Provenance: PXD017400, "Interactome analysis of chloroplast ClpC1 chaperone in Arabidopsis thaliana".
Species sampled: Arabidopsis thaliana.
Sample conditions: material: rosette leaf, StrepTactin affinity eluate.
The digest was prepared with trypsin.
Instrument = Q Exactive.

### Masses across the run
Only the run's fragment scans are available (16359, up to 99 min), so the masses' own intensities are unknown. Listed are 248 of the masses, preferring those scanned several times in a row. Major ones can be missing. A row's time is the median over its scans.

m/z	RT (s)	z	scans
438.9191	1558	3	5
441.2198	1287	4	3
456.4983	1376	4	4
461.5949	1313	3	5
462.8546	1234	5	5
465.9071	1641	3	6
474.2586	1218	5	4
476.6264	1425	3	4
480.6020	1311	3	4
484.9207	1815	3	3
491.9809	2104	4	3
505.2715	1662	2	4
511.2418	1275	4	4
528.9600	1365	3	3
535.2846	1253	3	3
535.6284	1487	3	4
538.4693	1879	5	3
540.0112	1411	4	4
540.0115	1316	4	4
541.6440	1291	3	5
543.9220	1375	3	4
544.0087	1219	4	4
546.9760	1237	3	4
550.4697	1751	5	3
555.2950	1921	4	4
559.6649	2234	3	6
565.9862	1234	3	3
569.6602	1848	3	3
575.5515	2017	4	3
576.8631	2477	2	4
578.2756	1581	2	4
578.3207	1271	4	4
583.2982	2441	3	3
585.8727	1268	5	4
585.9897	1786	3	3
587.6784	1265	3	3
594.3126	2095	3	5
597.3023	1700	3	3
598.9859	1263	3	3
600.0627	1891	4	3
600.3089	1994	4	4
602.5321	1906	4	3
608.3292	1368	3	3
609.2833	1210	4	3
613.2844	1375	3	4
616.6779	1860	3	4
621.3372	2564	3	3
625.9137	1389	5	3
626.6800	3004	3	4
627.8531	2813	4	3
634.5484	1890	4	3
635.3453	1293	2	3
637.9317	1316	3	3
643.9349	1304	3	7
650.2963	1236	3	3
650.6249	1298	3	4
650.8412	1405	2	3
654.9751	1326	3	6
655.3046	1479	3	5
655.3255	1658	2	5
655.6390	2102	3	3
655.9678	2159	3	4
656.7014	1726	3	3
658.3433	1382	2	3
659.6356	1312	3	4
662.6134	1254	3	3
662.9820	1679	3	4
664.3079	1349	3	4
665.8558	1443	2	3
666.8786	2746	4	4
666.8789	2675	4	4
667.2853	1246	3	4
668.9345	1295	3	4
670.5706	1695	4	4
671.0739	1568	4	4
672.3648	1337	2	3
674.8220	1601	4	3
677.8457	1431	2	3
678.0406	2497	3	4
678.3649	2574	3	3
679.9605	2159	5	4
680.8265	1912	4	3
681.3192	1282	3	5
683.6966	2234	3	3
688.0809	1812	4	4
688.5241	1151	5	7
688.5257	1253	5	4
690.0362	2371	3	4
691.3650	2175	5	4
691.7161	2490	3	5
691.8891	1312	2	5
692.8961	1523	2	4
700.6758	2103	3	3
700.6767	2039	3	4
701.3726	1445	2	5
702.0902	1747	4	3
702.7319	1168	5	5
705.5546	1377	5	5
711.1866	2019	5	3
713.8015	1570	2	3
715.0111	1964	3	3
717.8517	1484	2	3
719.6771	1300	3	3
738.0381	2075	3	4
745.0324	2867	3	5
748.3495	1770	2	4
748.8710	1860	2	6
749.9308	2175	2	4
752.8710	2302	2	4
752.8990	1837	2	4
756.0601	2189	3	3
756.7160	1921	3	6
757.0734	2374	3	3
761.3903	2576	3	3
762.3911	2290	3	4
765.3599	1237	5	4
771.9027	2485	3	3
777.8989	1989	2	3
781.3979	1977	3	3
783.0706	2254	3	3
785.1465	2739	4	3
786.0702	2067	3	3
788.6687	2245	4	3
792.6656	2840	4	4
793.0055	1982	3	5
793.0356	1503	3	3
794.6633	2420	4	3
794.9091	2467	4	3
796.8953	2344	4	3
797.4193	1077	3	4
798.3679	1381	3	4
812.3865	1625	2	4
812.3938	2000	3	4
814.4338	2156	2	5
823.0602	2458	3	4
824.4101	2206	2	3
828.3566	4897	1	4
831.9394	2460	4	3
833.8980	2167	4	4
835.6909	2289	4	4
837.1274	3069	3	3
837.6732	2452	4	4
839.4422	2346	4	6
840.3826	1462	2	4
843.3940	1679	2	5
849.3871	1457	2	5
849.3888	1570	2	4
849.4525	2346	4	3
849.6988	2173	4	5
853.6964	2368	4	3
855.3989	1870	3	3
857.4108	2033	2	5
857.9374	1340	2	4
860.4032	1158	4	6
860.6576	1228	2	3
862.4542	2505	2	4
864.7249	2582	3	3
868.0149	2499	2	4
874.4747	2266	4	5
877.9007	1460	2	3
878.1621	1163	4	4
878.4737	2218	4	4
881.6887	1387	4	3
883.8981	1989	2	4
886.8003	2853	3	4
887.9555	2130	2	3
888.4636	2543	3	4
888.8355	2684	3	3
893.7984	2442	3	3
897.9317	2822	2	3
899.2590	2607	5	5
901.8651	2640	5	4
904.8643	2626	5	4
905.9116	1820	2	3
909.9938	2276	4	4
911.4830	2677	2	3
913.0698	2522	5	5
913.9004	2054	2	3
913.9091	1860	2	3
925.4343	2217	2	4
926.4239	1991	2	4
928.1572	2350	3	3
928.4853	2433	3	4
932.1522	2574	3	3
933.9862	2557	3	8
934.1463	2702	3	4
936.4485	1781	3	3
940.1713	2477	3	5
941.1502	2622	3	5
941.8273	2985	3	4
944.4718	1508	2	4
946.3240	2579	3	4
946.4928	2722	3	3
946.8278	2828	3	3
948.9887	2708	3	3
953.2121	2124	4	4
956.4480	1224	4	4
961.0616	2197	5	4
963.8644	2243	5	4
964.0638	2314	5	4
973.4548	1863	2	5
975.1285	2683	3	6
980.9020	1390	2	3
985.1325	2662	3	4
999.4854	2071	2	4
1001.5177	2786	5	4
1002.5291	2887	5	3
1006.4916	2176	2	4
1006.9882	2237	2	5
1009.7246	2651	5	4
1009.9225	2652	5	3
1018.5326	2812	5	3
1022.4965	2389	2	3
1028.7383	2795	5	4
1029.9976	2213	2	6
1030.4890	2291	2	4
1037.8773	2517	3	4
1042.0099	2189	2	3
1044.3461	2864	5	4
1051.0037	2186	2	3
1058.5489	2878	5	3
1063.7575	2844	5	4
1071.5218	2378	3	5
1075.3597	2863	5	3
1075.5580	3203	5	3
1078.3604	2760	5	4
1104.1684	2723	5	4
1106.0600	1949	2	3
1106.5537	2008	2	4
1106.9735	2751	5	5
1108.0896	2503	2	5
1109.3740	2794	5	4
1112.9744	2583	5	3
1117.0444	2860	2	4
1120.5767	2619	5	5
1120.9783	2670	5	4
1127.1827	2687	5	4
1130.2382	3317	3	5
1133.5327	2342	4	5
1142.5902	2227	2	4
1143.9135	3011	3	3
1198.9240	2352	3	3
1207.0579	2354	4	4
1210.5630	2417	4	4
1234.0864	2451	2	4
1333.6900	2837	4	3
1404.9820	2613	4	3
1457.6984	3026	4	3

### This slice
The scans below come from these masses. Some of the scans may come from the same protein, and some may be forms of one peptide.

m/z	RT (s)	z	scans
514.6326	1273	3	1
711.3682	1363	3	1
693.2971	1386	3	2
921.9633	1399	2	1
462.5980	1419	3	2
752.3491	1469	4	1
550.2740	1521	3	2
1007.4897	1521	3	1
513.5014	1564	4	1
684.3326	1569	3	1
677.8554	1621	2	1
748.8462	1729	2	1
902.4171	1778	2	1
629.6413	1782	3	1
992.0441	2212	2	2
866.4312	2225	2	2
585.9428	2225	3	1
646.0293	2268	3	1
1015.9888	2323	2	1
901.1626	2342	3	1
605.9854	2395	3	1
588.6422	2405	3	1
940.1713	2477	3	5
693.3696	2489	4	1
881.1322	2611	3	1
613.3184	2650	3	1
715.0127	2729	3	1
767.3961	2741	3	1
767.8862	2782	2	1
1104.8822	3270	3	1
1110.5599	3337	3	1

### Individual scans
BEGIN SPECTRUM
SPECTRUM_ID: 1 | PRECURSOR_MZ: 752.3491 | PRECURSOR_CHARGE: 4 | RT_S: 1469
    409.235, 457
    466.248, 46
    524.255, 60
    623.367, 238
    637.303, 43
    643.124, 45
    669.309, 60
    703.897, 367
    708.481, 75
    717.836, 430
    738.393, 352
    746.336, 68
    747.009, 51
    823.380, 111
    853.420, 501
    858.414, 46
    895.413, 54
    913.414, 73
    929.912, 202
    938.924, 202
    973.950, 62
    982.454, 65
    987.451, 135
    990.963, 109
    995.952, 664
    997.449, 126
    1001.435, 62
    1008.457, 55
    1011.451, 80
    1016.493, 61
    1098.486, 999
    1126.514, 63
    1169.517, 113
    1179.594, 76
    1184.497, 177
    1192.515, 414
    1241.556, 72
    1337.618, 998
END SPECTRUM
Suggested sequence: FSSLEKPQFDHQNSSGSNYDDLTPHR (probable, 90%)
From: Regulator of Vps4 activity in the MVB pathway protein (ISTL1, F4HUX0)
Peak labels: 409.24: y3 | 623.37: y5 | 738.39: y6 | 853.42: y7 | 1016.49: y8 | 823.38: b14 2+ | 895.41: b16 2+ | 938.92: b17 2+ | 995.95: b18 2+ | 1192.52: b21 2+ | 524.26: b9-NH3 2+ | 929.91: b17-H2O 2+ | 987.45: b18-NH3 2+

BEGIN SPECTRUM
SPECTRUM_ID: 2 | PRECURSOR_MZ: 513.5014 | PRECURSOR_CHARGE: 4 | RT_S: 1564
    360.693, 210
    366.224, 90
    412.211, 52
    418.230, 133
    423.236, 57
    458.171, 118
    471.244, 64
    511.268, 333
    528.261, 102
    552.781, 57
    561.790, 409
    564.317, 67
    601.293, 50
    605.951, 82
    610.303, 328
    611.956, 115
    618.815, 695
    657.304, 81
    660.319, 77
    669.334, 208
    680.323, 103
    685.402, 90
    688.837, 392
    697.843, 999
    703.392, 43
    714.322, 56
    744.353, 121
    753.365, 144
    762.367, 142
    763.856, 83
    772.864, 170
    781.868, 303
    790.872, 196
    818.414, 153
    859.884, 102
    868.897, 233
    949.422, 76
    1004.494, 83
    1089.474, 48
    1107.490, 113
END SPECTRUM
Suggested sequence: K(+14.02)APC(+57.02)GEGTNTWDRFELR (probable, 85%)
From: Small ribosomal subunit protein uS10z/uS10x (RPS20A, P49200) (or a close relative)
Peak labels: 564.32: y4 | 418.23: y6 2+ | 511.27: y7 2+ | 561.79: y8 2+ | 618.82: y9 2+ | 669.33: y10 2+ | 697.84: y11 2+ | 762.37: y12 2+ | 790.87: y13 2+ | 471.24: b4 | 528.26: b5 | 657.30: b6 | 714.32: b7 | 744.35: b13 2+ | 703.39: y5-NH3 | 818.41: y6-NH3 | 1004.49: y7-NH3 | 552.78: y8-H2O 2+ | 610.30: y9-NH3 2+ | 660.32: y10-H2O 2+ | 688.84: y11-H2O 2+ | 753.37: y12-H2O 2+ | 781.87: y13-H2O 2+

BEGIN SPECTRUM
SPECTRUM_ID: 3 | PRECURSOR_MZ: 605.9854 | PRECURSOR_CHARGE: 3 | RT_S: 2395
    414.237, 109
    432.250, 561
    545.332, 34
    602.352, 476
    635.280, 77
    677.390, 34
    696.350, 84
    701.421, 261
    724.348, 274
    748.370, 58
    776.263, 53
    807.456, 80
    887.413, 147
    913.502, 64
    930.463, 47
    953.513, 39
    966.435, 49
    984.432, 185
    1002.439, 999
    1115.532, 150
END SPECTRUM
Suggested sequence: LLSSGELYDIVGIPTSK, carrying an aluminium ion in place of three protons (+23.958 Da) at an undetermined site (uncertain, 40%)
From: Probable ribose-5-phosphate isomerase 3, chloroplastic (RPI3, Q9S726), if the peptide is right
Peak labels: 432.25: y4 | 545.33: y5 | 602.35: y6 | 701.42: y7 | 724.35: b7 | 887.41: b8 | 1002.44: b9 | 1115.53: b10 | 414.24: y4-H2O | 984.43: b9-H2O | 696.35: a7

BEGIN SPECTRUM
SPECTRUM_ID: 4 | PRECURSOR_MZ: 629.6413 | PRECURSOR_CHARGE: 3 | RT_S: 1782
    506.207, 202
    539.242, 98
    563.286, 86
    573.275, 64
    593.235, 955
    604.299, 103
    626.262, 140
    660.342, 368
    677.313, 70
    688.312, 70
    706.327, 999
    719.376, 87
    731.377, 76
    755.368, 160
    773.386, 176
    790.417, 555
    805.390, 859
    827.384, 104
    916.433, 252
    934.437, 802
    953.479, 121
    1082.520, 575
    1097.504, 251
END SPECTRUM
Suggested sequence: FKEISNAYEVLSDDEK (probable, 90%)
From: Chaperone protein dnaJ A6, chloroplastic (DJA6, Q9SJZ7)
Peak labels: 506.21: y4 | 593.24: y5 | 706.33: y6 | 805.39: y7 | 934.44: y8 | 1097.50: y9 | 719.38: b6 | 790.42: b7 | 953.48: b8 | 1082.52: b9 | 688.31: y6-H2O | 916.43: y8-H2O | 773.39: b7-NH3

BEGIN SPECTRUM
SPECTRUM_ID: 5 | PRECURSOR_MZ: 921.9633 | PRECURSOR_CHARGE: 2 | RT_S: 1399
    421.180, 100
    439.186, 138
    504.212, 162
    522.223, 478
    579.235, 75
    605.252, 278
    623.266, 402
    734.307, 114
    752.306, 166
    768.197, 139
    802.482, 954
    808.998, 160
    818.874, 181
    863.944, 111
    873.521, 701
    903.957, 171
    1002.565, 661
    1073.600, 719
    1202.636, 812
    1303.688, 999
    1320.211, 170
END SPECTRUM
Suggested sequence: (-17.03)-QPETTTEAEAPSLTTKR (probable, 90%)
From: AT3G11930 protein (At3g11930, B9DG73)
Peak labels: 802.48: y7 | 873.52: y8 | 1002.57: y9 | 1073.60: y10 | 1202.64: y11 | 1303.69: y12 | 439.19: b4 | 421.18: b4-H2O | 522.22: b5-H2O | 623.27: b6-H2O | 752.31: b7-H2O

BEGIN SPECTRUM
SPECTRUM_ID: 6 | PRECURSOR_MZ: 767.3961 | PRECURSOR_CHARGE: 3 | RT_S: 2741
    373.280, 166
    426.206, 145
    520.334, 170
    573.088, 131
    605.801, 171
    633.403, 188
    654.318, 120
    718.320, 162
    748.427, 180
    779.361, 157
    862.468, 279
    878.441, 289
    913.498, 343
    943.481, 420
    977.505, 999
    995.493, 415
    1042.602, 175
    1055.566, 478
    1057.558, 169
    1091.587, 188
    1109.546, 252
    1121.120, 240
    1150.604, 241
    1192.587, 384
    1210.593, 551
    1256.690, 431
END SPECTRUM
Suggested sequence: no peptide assigned

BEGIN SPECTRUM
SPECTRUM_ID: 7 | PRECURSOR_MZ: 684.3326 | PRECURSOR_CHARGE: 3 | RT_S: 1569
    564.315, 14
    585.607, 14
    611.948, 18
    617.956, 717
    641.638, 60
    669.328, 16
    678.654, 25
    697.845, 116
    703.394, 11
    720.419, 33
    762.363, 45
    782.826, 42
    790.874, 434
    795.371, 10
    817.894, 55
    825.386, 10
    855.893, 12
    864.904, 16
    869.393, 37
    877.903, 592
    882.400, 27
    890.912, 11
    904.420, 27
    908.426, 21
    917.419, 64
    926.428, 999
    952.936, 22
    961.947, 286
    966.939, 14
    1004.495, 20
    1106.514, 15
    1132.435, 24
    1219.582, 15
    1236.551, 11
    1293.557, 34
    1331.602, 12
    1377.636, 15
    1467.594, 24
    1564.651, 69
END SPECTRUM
The same neutral mass as scan 2, at another charge and at about the same time. A modification may sit on another residue here, which would move the fragments between the two sites. Shared peaks include that scan's y4, y10 2+, y11 2+, y12 2+ and y13 2+.
Suggested sequence: KAPC(+71.04)GEGTNTWDRFELR (probable, 90%)
From: Small ribosomal subunit protein uS10z/uS10x (RPS20A, P49200) (or a close relative)
Peak labels: 564.32: y4 | 720.42: y5 | 669.33: y10 2+ | 697.85: y11 2+ | 762.36: y12 2+ | 790.87: y13 2+ | 877.90: y14 2+ | 585.61: y14 3+ | 926.43: y15 2+ | 617.96: y15 3+ | 961.95: y16 2+ | 882.40: b15 2+ | 703.39: y5-NH3 | 1004.50: y7-NH3 | 1219.58: y9-NH3 | 869.39: y14-NH3 2+ | 917.42: y15-H2O 2+ | 952.94: y16-H2O 2+ | 678.65: prec-NH3 3+

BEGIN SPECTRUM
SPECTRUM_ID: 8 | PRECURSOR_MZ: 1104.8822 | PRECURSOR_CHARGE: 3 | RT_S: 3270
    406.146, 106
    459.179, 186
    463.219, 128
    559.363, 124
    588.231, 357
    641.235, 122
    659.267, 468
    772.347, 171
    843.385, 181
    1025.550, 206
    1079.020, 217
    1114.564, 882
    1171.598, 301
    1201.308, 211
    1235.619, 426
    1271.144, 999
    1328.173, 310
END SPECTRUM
Suggested sequence: (-17.03)-QAFEEAIAELDTLGEESYKDSTLIM(+15.99)QLLR (uncertain, 60%)
From: 14-3-3-like protein G-BOX factor 14 lambda (GRF6, P48349) (or a close relative), if the peptide is right
Peak labels: 1114.56: y19 2+ | 1235.62: y21 2+ | 1271.14: y22 2+ | 459.18: b4 | 588.23: b5 | 659.27: b6 | 772.35: b7 | 843.39: b8

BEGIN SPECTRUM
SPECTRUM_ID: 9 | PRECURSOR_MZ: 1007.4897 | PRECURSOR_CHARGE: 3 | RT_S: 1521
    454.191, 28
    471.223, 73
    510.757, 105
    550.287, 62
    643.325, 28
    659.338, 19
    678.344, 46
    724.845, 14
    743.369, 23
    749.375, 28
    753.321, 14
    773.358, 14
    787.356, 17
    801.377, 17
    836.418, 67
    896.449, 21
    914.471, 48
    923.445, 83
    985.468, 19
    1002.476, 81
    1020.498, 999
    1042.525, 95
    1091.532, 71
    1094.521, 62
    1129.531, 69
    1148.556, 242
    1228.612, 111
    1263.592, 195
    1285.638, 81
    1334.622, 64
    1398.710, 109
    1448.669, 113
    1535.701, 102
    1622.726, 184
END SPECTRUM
Suggested sequence: AADNVSDKLQSVGISSGGADGAPSSAQTGGTSK (secure, 99%)
From: hypothetical protein (AT9943_LOCUS18928, A0A7G2F7P3)
Peak labels: 550.29: y6 | 678.34: y7 | 749.38: y8 | 836.42: y9 | 923.45: y10 | 1020.50: y11 | 510.76: y11 2+ | 1091.53: y12 | 1148.56: y13 | 1263.59: y14 | 1334.62: y15 | 1448.67: y17 | 724.85: y17 2+ | 1535.70: y18 | 1622.73: y19 | 471.22: b5 | 801.38: b8 | 914.47: b9 | 1042.53: b10 | 1129.53: b11 | 1228.61: b12 | 1285.64: b13 | 643.33: b13 2+ | 1398.71: b14 | 743.37: b15 2+ | 1002.48: y11-H2O | 454.19: b5-NH3 | 896.45: b9-H2O

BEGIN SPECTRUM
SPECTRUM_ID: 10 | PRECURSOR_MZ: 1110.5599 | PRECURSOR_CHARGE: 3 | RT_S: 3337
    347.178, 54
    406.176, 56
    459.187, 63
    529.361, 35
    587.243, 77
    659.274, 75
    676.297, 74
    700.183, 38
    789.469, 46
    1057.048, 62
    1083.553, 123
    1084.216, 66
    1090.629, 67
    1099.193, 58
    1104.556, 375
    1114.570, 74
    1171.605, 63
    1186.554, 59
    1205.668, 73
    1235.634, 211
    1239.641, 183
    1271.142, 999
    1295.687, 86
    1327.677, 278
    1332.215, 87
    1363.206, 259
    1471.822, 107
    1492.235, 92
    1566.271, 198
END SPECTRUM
Suggested sequence: QAFEEAIAELDTLGEESYKDSTLIM(+15.99)QLLR (probable, 90%)
From: 14-3-3-like protein G-BOX factor 14 lambda (GRF6, P48349) (or a close relative)
Peak labels: 789.47: y6 | 1090.63: y9 | 1205.67: y10 | 1057.05: y18 2+ | 1114.57: y19 2+ | 1235.63: y21 2+ | 1271.14: y22 2+ | 1327.68: y23 2+ | 1363.21: y24 2+ | 1492.24: y26 2+ | 347.18: b3 | 676.30: b6 | 1295.69: y23-CH4SO 2+ | 459.19: b4-NH3 | 587.24: b5-H2O | 659.27: b6-NH3 | 1104.56: prec-H2O 3+

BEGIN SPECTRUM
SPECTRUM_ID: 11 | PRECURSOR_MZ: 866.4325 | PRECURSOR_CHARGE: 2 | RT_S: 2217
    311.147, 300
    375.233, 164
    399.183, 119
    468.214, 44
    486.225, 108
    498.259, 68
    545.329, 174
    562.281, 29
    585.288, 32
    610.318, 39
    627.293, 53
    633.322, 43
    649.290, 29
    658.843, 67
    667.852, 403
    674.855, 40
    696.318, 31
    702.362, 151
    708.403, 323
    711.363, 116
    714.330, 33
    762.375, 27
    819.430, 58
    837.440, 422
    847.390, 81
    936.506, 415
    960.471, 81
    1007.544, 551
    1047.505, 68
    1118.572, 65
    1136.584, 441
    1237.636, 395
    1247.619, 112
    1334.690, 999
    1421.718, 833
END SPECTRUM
Suggested sequence: YFSPTEAVEYGIIDK (secure, 99%)
From: ATP-dependent Clp protease proteolytic subunit-related protein 4, chloroplastic (CLPR4, Q8LB10)
Peak labels: 545.33: y5 | 708.40: y6 | 837.44: y7 | 936.51: y8 | 1007.54: y9 | 1136.58: y10 | 1237.64: y11 | 1334.69: y12 | 667.85: y12 2+ | 1421.72: y13 | 711.36: y13 2+ | 819.43: y7-H2O | 1118.57: y10-H2O | 610.32: y11-H2O 2+ | 658.84: y12-H2O 2+ | 702.36: y13-H2O 2+ | 498.26: internal-PTEAV

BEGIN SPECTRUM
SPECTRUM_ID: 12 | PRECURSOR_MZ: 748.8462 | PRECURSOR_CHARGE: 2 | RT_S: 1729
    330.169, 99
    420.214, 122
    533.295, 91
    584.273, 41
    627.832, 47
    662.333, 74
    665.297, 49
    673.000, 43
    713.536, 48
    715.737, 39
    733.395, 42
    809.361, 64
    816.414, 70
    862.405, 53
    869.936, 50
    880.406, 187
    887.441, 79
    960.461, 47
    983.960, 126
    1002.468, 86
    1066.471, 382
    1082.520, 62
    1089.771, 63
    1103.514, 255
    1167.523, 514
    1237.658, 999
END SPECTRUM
Suggested sequence: TDITDAAM(+15.99)ELGSEK (secure, 99%)
From: Nucleoid-associated protein At4g30620, chloroplastic (At4g30620, Q9M098)
Peak labels: 420.21: y4 | 533.30: y5 | 662.33: y6 | 809.36: y7 | 880.41: y8 | 1066.47: y10 | 1167.52: y11 | 584.27: y11 2+ | 330.17: b3 | 816.41: y8-CH4SO | 862.41: y8-H2O

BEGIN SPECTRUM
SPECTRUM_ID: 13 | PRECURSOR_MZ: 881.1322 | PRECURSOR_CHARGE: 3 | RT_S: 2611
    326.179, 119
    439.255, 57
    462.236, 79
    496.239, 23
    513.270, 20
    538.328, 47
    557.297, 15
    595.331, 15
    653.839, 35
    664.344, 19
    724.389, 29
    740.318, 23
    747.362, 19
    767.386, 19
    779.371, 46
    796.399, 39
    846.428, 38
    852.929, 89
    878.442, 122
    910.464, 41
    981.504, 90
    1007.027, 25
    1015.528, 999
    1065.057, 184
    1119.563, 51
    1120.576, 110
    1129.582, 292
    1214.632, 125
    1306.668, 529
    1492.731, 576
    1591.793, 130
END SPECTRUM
Suggested sequence: VNGIEVPLDLVGEPLDKIYDSAER (secure, 99%)
From: Uncharacterized protein At1g32220, chloroplastic (At1g32220, Q9FVR6)
Peak labels: 462.24: y4 | 740.32: y6 | 981.50: y8 | 1306.67: y11 | 653.84: y11 2+ | 1492.73: y13 | 1591.79: y14 | 796.40: y14 2+ | 852.93: y15 2+ | 910.46: y16 2+ | 1015.53: y18 2+ | 1065.06: y19 2+ | 1129.58: y20 2+ | 1214.63: y22 2+ | 513.27: b5 | 1007.03: y18-NH3 2+ | 1120.58: y20-H2O 2+ | 496.24: b5-NH3 | 439.26: internal-IEVP | 538.33: internal-PLDLV

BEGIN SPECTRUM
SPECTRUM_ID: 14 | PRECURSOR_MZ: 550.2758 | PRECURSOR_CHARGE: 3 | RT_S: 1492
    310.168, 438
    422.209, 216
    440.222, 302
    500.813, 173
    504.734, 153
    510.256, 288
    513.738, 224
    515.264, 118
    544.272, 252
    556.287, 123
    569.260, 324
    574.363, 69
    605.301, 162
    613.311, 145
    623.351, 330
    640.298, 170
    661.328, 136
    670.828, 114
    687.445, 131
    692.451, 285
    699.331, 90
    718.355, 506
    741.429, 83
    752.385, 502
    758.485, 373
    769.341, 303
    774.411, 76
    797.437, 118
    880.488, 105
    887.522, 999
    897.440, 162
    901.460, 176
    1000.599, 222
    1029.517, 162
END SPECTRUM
Suggested sequence: (-17.03)-QAKEEAEKEIAEYK (secure, 99%)
From: V-type proton ATPase subunit G1 (VHA-G1, O82628)
Peak labels: 510.26: y4 | 623.35: y5 | 752.39: y6 | 880.49: y7 | 605.30: y10 2+ | 440.22: b4 | 569.26: b5 | 640.30: b6 | 769.34: b7 | 897.44: b8 | 513.74: b9 2+ | 422.21: b4-H2O | 504.73: b9-H2O 2+ | 661.33: b12-H2O 2+ | 544.27: prec-H2O 3+
Likely interfering peptide: VLEALEGLKK [z=2] - 574.36: y5 | 687.45: y6 | 758.49: y7 | 887.52: y8

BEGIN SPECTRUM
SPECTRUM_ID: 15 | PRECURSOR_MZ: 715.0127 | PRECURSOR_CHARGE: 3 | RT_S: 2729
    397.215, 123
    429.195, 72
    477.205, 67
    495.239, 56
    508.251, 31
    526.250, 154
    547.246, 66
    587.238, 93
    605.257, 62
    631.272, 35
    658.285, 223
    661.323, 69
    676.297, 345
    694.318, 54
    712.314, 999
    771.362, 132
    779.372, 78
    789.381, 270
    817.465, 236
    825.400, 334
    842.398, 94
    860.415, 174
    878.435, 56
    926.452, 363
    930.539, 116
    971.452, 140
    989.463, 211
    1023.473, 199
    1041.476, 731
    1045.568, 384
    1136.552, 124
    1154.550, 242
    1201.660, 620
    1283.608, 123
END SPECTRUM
Suggested sequence: QAFEEAIAELDTLGEESYK (secure, 99%)
From: 14-3-3-like protein G-BOX factor 14 lambda (GRF6, P48349) (or a close relative)
Peak labels: 397.22: y3 | 526.25: y4 | 712.31: y6 | 825.40: y7 | 926.45: y8 | 1041.48: y9 | 1154.55: y10 | 1283.61: y11 | 605.26: b5 | 676.30: b6 | 789.38: b7 | 860.42: b8 | 989.46: b9 | 1023.47: y9-H2O | 1136.55: y10-H2O | 587.24: b5-H2O | 658.29: b6-H2O | 771.36: b7-H2O | 842.40: b8-H2O | 971.45: b9-H2O

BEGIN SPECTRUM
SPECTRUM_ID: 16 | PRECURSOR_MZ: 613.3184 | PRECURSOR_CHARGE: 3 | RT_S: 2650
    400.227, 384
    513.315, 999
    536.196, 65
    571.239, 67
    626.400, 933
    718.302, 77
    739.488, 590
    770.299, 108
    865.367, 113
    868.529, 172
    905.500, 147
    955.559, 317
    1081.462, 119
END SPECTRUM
Suggested sequence: SFFESGDLSELLIQPR (probable, 90%)
From: Aspartokinase 1, chloroplastic (AK1, Q9LYU8)
Peak labels: 400.23: y3 | 513.32: y4 | 626.40: y5 | 739.49: y6 | 868.53: y7 | 955.56: y8 | 770.30: b7 | 865.37: b8-H2O | 1081.46: b10-H2O

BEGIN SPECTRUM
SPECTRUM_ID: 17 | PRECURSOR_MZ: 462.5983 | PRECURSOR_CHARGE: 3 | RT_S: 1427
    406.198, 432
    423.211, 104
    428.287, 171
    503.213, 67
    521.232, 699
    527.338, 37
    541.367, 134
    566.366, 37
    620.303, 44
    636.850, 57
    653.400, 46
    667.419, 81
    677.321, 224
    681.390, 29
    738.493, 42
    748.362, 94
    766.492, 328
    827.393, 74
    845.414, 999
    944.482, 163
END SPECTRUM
Suggested sequence: ISLKVPAGVDSGSR (secure, 99%)
From: Chaperone protein dnaJ A6, chloroplastic (DJA6, Q9SJZ7)
Peak labels: 521.23: y5 | 620.30: y6 | 677.32: y7 | 748.36: y8 | 845.41: y9 | 423.21: y9 2+ | 944.48: y10 | 636.85: y13 2+ | 541.37: b5 | 766.49: b8 | 827.39: y9-H2O | 738.49: a8 | 428.29: internal-SLKV

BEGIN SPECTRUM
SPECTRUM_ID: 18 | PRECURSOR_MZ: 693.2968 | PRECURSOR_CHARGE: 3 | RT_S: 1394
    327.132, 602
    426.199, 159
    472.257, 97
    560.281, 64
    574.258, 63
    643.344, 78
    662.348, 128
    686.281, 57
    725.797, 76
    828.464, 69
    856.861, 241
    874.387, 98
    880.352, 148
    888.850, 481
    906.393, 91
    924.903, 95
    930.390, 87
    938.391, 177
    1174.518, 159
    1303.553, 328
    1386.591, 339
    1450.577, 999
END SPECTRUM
Suggested sequence: KKDEEEDNWEM(+15.99)PGGDVPS (probable, 90%)
From: hypothetical protein (AT9943_LOCUS12176, A0A7G2ENT5)
Peak labels: 874.39: b7 | 1174.52: b9 | 1303.55: b10 | 1450.58: b11 | 725.80: b11 2+ | 888.85: b15 2+ | 938.39: b16 2+ | 1386.59: b11-CH4SO | 880.35: b15-NH3 2+ | 327.13: internal-PGGD | 426.20: internal-PGGDV

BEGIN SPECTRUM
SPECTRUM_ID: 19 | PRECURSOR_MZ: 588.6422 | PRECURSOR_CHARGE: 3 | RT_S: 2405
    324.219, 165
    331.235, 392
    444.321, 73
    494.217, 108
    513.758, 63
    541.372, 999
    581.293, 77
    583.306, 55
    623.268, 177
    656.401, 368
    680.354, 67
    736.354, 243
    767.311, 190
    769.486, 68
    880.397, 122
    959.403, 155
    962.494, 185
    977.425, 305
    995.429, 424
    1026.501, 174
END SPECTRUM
Suggested sequence: EVLQELSGDLDPIIAK plus an aluminium ion in place of three protons (+23.958 Da), site not determined (probable, 90%)
From: Uncharacterized protein (AXX17_At3g56830, A0A178VJL9)
Peak labels: 331.24: y3 | 444.32: y4 | 541.37: y5 | 656.40: y6 | 769.49: y7 | 494.22: b4 | 623.27: b5 | 736.35: b6 | 880.40: b8 | 995.43: b9 | 977.43: b9-H2O

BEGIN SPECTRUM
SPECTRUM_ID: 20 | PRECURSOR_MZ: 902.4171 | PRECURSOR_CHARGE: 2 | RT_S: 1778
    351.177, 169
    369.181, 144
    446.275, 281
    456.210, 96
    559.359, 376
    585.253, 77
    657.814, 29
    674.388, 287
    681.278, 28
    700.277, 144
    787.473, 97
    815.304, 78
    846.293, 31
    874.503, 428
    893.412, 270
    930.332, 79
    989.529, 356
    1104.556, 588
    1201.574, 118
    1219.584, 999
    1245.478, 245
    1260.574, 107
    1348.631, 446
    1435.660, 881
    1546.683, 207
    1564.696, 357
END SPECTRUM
Suggested sequence: (-17.03)-QKESEDDDSLDISAIR (secure, 99%)
From: Translation initiation factor IF3-4, chloroplastic (IF3-4, Q94B52)
Peak labels: 446.28: y4 | 559.36: y5 | 674.39: y6 | 787.47: y7 | 874.50: y8 | 989.53: y9 | 1104.56: y10 | 1219.58: y11 | 1348.63: y12 | 1435.66: y13 | 1564.70: y14 | 369.18: b3 | 456.21: b4 | 585.25: b5 | 700.28: b6 | 815.30: b7 | 930.33: b8 | 1245.48: b11 | 1201.57: y11-H2O | 1546.68: y14-H2O | 893.41: prec-H2O 2+

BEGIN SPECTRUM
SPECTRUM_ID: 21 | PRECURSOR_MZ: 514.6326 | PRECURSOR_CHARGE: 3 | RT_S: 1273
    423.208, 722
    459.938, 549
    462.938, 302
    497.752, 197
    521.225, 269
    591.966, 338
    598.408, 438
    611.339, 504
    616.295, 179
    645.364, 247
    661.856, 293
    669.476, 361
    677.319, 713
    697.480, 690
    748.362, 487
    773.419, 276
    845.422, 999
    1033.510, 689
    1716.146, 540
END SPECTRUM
Relative to scan 17, this peptide measures about 156.10 Da heavier. Recurring here: that scan's y5, y7, y8, y9 and y9 2+. Moved by the same mass: scan 17's b5 to 697.48 (b6 here).
Suggested sequence: RISLKVPAGVDSGSR (probable, 90%)
From: Chaperone protein dnaJ A6, chloroplastic (DJA6, Q9SJZ7)
Peak labels: 521.23: y5 | 677.32: y7 | 748.36: y8 | 845.42: y9 | 423.21: y9 2+ | 598.41: b5 | 697.48: b6 | 669.48: a6

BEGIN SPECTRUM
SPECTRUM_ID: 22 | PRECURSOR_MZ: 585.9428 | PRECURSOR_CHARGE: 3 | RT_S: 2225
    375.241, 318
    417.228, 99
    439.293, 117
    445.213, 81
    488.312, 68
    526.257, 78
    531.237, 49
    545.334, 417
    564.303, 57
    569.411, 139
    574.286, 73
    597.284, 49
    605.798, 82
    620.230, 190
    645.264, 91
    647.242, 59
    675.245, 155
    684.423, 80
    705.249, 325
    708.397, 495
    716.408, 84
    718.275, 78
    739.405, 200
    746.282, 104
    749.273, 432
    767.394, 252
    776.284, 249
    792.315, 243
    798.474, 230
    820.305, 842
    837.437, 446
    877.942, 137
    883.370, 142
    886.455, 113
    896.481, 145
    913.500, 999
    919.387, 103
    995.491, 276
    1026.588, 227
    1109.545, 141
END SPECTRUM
Suggested sequence: YFSPTEAVEYGIIDK and an aluminium ion in place of three protons (+23.958 Da), position not fixed by the fragments (uncertain, 40%)
From: ATP-dependent Clp protease proteolytic subunit-related protein 4, chloroplastic (CLPR4, Q8LB10), if the peptide is right
Peak labels: 488.31: y4 | 545.33: y5 | 708.40: y6 | 837.44: y7 | 749.27: b6 | 820.31: b7 | 919.39: b8 | 792.32: a7

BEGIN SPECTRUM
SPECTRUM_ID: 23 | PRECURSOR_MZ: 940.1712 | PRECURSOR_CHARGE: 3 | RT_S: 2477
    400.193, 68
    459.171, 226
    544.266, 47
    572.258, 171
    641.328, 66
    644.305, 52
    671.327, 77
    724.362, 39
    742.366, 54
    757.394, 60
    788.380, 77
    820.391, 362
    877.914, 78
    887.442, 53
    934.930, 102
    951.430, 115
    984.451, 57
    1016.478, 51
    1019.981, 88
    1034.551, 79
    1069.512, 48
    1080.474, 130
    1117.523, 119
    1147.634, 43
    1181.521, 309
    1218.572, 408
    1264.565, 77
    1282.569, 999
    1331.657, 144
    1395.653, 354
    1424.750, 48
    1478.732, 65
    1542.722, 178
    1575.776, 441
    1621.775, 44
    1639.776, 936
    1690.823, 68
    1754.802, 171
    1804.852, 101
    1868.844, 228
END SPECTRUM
Suggested sequence: not identified

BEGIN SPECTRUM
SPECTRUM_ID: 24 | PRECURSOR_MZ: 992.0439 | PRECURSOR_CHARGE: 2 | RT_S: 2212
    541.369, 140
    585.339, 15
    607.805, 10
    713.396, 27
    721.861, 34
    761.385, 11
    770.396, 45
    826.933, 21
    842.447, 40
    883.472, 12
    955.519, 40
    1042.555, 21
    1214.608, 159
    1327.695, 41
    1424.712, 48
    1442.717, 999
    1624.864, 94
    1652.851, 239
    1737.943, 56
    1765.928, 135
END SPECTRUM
Against scan 19, this peptide measures about 219.17 Da heavier. Shared peaks include that scan's y5. Moved by the same mass: that scan's b4 to 713.40 (b6 here), b5 to 842.45 (b7 here), b6 to 955.52 (b8 here), b9 to 1214.61 (b11 here).
Suggested sequence: SREVLQELSGDLDPIIAK (secure, 99%)
From: Uncharacterized protein (AXX17_At3g56830, A0A178VJL9)
Peak labels: 541.37: y5 | 585.34: b5 | 713.40: b6 | 842.45: b7 | 955.52: b8 | 1042.56: b9 | 1214.61: b11 | 607.81: b11 2+ | 1327.70: b12 | 1442.72: b13 | 721.86: b13 2+ | 770.40: b14 2+ | 1652.85: b15 | 826.93: b15 2+ | 1765.93: b16 | 883.47: b16 2+ | 1424.71: b13-H2O | 761.39: b14-H2O 2+ | 1624.86: a15 | 1737.94: a16

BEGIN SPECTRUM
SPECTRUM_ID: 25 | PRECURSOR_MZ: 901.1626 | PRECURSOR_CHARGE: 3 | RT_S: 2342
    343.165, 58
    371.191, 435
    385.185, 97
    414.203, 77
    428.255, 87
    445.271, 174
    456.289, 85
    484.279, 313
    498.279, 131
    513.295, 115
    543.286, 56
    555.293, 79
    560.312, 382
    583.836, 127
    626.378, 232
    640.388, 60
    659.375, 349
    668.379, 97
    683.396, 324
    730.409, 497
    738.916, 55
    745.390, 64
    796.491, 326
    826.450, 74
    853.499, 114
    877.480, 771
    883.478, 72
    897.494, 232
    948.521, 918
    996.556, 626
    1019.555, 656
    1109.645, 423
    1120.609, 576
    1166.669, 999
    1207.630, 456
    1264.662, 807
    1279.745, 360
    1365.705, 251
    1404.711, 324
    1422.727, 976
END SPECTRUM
Suggested sequence: AVEAIKPGMVLGLGTGSTAAFAVDQIGK (secure, 99%)
From: Probable ribose-5-phosphate isomerase 3, chloroplastic (RPI3, Q9S726)
Peak labels: 445.27: y4 | 560.31: y5 | 659.38: y6 | 730.41: y7 | 877.48: y8 | 948.52: y9 | 1019.56: y10 | 1120.61: y11 | 1207.63: y12 | 1264.66: y13 | 1365.71: y14 | 1422.73: y15 | 371.19: b4 | 484.28: b5 | 897.49: b9 | 996.56: b10 | 1109.65: b11 | 1166.67: b12 | 583.84: b12 2+ | 1279.75: b13 | 640.39: b13 2+ | 428.26: y4-NH3 | 543.29: y5-NH3 | 1404.71: y15-H2O | 738.92: b16-H2O 2+ | 343.17: internal-VDQ | 414.20: internal-AVDQ | 498.28: internal-PGMVL

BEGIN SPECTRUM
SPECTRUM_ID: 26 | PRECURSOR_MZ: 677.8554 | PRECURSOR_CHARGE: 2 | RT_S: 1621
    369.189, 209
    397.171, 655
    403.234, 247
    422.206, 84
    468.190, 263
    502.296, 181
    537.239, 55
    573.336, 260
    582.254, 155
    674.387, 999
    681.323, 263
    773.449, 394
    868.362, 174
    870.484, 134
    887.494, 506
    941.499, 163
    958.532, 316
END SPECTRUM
Suggested sequence: IN(-17.03)GEANVTAVNAAK (favoured, 70%)
From: Uncharacterized protein At1g32220, chloroplastic (At1g32220, Q9FVR6), if the peptide is right
Peak labels: 403.23: y4 | 502.30: y5 | 573.34: y6 | 674.39: y7 | 773.45: y8 | 887.49: y9 | 958.53: y10 | 397.17: b4 | 582.25: b6 | 681.32: b7 | 870.48: y9-NH3 | 941.50: y10-NH3

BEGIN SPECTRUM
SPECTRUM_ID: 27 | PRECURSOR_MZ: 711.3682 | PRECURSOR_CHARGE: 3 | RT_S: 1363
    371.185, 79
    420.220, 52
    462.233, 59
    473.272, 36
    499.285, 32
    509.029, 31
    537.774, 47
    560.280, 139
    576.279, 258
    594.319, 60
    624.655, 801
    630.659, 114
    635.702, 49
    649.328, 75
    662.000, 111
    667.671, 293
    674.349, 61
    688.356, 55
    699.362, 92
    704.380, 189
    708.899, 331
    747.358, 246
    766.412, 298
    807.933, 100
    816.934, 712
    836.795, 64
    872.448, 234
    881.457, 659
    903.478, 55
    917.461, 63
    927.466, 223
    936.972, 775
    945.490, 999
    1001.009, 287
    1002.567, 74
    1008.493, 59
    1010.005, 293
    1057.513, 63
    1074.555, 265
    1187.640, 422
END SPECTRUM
Suggested sequence: LEQETDTKIEQLKNEASR (secure, 99%)
From: V-type proton ATPase subunit G1 (VHA-G1, O82628)
Peak labels: 462.23: y4 | 576.28: y5 | 704.38: y6 | 1074.56: y9 | 537.77: y9 2+ | 1187.64: y10 | 594.32: y10 2+ | 708.90: y12 2+ | 766.41: y13 2+ | 816.93: y14 2+ | 881.46: y15 2+ | 945.49: y16 2+ | 630.66: y16 3+ | 1010.01: y17 2+ | 1057.51: y9-NH3 | 807.93: y14-H2O 2+ | 872.45: y15-H2O 2+ | 936.97: y16-NH3 2+ | 1001.01: y17-H2O 2+ | 649.33: b11-H2O 2+ | 927.47: b16-NH3 2+

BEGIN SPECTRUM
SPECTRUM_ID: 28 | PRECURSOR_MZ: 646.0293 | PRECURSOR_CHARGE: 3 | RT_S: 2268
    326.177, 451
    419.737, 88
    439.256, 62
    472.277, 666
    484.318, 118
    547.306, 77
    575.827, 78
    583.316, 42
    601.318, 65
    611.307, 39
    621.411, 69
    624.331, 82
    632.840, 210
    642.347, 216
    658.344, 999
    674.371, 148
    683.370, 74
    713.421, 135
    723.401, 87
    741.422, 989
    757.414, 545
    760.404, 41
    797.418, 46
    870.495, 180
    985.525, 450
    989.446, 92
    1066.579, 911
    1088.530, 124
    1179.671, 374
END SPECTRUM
Suggested sequence: KVN(+0.98)GIEVPLDLVGEPLDK (probable, 90%)
From: Uncharacterized protein At1g32220, chloroplastic (At1g32220, Q9FVR6)
Peak labels: 472.28: y4 | 601.32: y5 | 658.34: y6 | 757.41: y7 | 870.50: y8 | 985.53: y9 | 642.35: b6 | 741.42: b7 | 419.74: b8 2+ | 1066.58: b10 | 1179.67: b11 | 583.32: y5-H2O | 760.40: y14-NH3 2+ | 326.18: b3-NH3 | 624.33: b6-H2O | 723.40: b7-H2O | 713.42: a7 | 439.26: internal-IEVP

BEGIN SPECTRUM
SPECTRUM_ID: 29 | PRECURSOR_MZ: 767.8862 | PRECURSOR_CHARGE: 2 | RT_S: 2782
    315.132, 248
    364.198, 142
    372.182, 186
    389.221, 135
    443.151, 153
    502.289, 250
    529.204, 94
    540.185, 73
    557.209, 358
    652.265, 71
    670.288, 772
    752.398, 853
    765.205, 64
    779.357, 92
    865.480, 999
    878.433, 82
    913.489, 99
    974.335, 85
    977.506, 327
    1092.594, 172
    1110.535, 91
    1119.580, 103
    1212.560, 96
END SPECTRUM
Suggested sequence: (-17.03)-QMAENIISYLQNK (secure, 99%)
From: Adenylyl-sulfate kinase 2, chloroplastic (APK2, O49196)
Peak labels: 389.22: y3 | 502.29: y4 | 752.40: y6 | 865.48: y7 | 1092.59: y9 | 443.15: b4 | 557.21: b5 | 670.29: b6 | 372.18: y3-NH3 | 540.19: b5-NH3 | 652.27: b6-H2O | 315.13: internal-AEN

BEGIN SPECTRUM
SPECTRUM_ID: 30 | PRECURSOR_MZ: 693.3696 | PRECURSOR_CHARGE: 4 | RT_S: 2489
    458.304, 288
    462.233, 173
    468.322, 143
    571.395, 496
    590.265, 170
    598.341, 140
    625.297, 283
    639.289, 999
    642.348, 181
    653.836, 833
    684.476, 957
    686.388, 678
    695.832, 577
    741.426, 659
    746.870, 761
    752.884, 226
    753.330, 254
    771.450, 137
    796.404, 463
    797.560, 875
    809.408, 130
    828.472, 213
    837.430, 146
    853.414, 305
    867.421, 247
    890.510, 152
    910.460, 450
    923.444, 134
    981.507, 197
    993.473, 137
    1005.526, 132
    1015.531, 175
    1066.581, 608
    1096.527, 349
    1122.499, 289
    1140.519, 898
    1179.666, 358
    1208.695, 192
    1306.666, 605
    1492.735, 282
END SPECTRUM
Against scan 28, this peptide measures about 834.38 Da heavier. Shared peaks include scan 28's b6, b10 and b11. Shifted by that mass: scan 28's y4 to 1306.67 (y11 here), y6 to 1492.74 (y13 here).
Suggested sequence: KVN(+0.98)GIEVPLDLVGEPLDKIYDSAER (probable, 85%)
From: Uncharacterized protein At1g32220, chloroplastic (At1g32220, Q9FVR6)
Peak labels: 462.23: y4 | 853.41: y7 | 981.51: y8 | 1096.53: y9 | 1306.67: y11 | 653.84: y11 2+ | 1492.74: y13 | 746.87: y13 2+ | 796.40: y14 2+ | 910.46: y16 2+ | 1015.53: y18 2+ | 642.35: b6 | 1066.58: b10 | 1179.67: b11

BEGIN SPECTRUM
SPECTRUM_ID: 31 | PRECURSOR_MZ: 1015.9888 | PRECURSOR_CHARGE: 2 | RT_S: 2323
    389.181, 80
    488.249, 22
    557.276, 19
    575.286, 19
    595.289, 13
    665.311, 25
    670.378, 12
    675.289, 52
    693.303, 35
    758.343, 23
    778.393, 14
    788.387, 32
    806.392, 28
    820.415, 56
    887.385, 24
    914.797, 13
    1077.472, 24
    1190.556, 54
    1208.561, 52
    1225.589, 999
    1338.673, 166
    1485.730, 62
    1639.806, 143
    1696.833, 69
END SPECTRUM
Suggested sequence: GGGYGPGFIPIQEYGSEFR (probable, 90%)
From: OVARIAN TUMOR DOMAIN-containing deubiquitinating enzyme 3 (OTU3, Q8GYW0)
Peak labels: 595.29: y5 | 758.34: y6 | 887.39: y7 | 1225.59: y10 | 1338.67: y11 | 1485.73: y12 | 1639.81: y14 | 820.42: y14 2+ | 1696.83: y15 | 693.30: b8 | 806.39: b9 | 1208.56: y10-NH3 | 675.29: b8-H2O | 788.39: b9-H2O | 665.31: a8 | 778.39: a9

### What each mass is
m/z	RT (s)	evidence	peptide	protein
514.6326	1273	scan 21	RISLKVPAGVDSGSR	DJA6
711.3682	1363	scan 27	LEQETDTKIEQLKNEASR	VHA-G1
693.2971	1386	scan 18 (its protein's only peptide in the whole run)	KKDEEEDNWEM(+15.99)PGGDVPS	hypothetical protein (A0A7G2ENT5) (rests on one peptide)
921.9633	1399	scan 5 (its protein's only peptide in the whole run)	(-17.03)-QPETTTEAEAPSLTTKR	AT3G11930 protein (B9DG73) (rests on one peptide)
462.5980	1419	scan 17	ISLKVPAGVDSGSR	DJA6
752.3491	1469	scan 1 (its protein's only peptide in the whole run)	FSSLEKPQFDHQNSSGSNYDDLTPHR	ISTL1 (rests on one peptide)
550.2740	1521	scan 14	(-17.03)-QAKEEAEKEIAEYK	VHA-G1
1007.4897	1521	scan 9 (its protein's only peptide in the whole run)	AADNVSDKLQSVGISSGGADGAPSSAQTGGTSK	hypothetical protein (A0A7G2F7P3) (rests on one peptide)
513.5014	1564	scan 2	K(+14.02)APC(+57.02)GEGTNTWDRFELR	RPS20A (or a close relative)
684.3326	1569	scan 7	KAPC(+71.04)GEGTNTWDRFELR	RPS20A (or a close relative)
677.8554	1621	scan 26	IN(-17.03)GEANVTAVNAAK (uncertain)	At1g32220, if the peptide is right
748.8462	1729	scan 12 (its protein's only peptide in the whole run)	TDITDAAM(+15.99)ELGSEK	At4g30620 (rests on one peptide)
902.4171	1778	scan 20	(-17.03)-QKESEDDDSLDISAIR	IF3-4
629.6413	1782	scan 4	FKEISNAYEVLSDDEK	DJA6
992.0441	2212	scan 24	SREVLQELSGDLDPIIAK	Uncharacterized protein (A0A178VJL9)
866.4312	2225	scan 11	YFSPTEAVEYGIIDK	CLPR4
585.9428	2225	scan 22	YFSPTEAVEYGIIDK with an aluminium ion in place of three protons (+23.958 Da); the site is not settled (only a guess)	CLPR4, if the peptide is right
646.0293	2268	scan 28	KVN(+0.98)GIEVPLDLVGEPLDK	At1g32220
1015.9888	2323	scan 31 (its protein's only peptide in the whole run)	GGGYGPGFIPIQEYGSEFR	OTU3 (rests on one peptide)
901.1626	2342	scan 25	AVEAIKPGMVLGLGTGSTAAFAVDQIGK	RPI3
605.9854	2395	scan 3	LLSSGELYDIVGIPTSK plus an aluminium ion in place of three protons (+23.958 Da), site not determined (only a guess)	RPI3, if the peptide is right
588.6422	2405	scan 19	EVLQELSGDLDPIIAK with an aluminium ion in place of three protons (+23.958 Da); the site is not settled	Uncharacterized protein (A0A178VJL9)
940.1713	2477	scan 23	no label	-
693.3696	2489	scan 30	KVN(+0.98)GIEVPLDLVGEPLDKIYDSAER	At1g32220
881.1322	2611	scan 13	VNGIEVPLDLVGEPLDKIYDSAER	At1g32220
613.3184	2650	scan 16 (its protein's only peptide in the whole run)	SFFESGDLSELLIQPR	AK1 (rests on one peptide)
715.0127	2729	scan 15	QAFEEAIAELDTLGEESYK	GRF6 (or a close relative)
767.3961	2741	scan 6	no label	-
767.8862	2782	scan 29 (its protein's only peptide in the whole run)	(-17.03)-QMAENIISYLQNK	APK2 (rests on one peptide)
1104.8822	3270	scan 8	(-17.03)-QAFEEAIAELDTLGEESYKDSTLIM(+15.99)QLLR (uncertain)	GRF6 (or a close relative), if the peptide is right
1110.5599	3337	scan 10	QAFEEAIAELDTLGEESYKDSTLIM(+15.99)QLLR	GRF6 (or a close relative)

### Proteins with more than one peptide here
- Scans 4, 17 and 21: 3 peptides of Chaperone protein dnaJ A6, chloroplastic (DJA6, Q9SJZ7). These scans cover residues 127-142 and 294-308 of its 442 residues.
- Scans 10 and 15: 2 peptides of 14-3-3-like protein G-BOX factor 14 lambda (GRF6, P48349). These scans cover residues 203-231 of its 248 residues. Each could also come from a close relative. Scan 8 may belong here too.
- Scans 13, 28 and 30: 3 peptides of Uncharacterized protein At1g32220, chloroplastic (At1g32220, Q9FVR6). These scans cover residues 217-241 of its 296 residues. Scan 26 may belong here too.
- Scans 14 and 27: 2 peptides of V-type proton ATPase subunit G1 (VHA-G1, O82628). These scans cover residues 37-50 and 75-92 of its 110 residues.
- Scans 19 and 24: 2 peptides of Uncharacterized protein (AXX17_At3g56830, A0A178VJL9). These scans cover residues 309-326 of its 347 residues.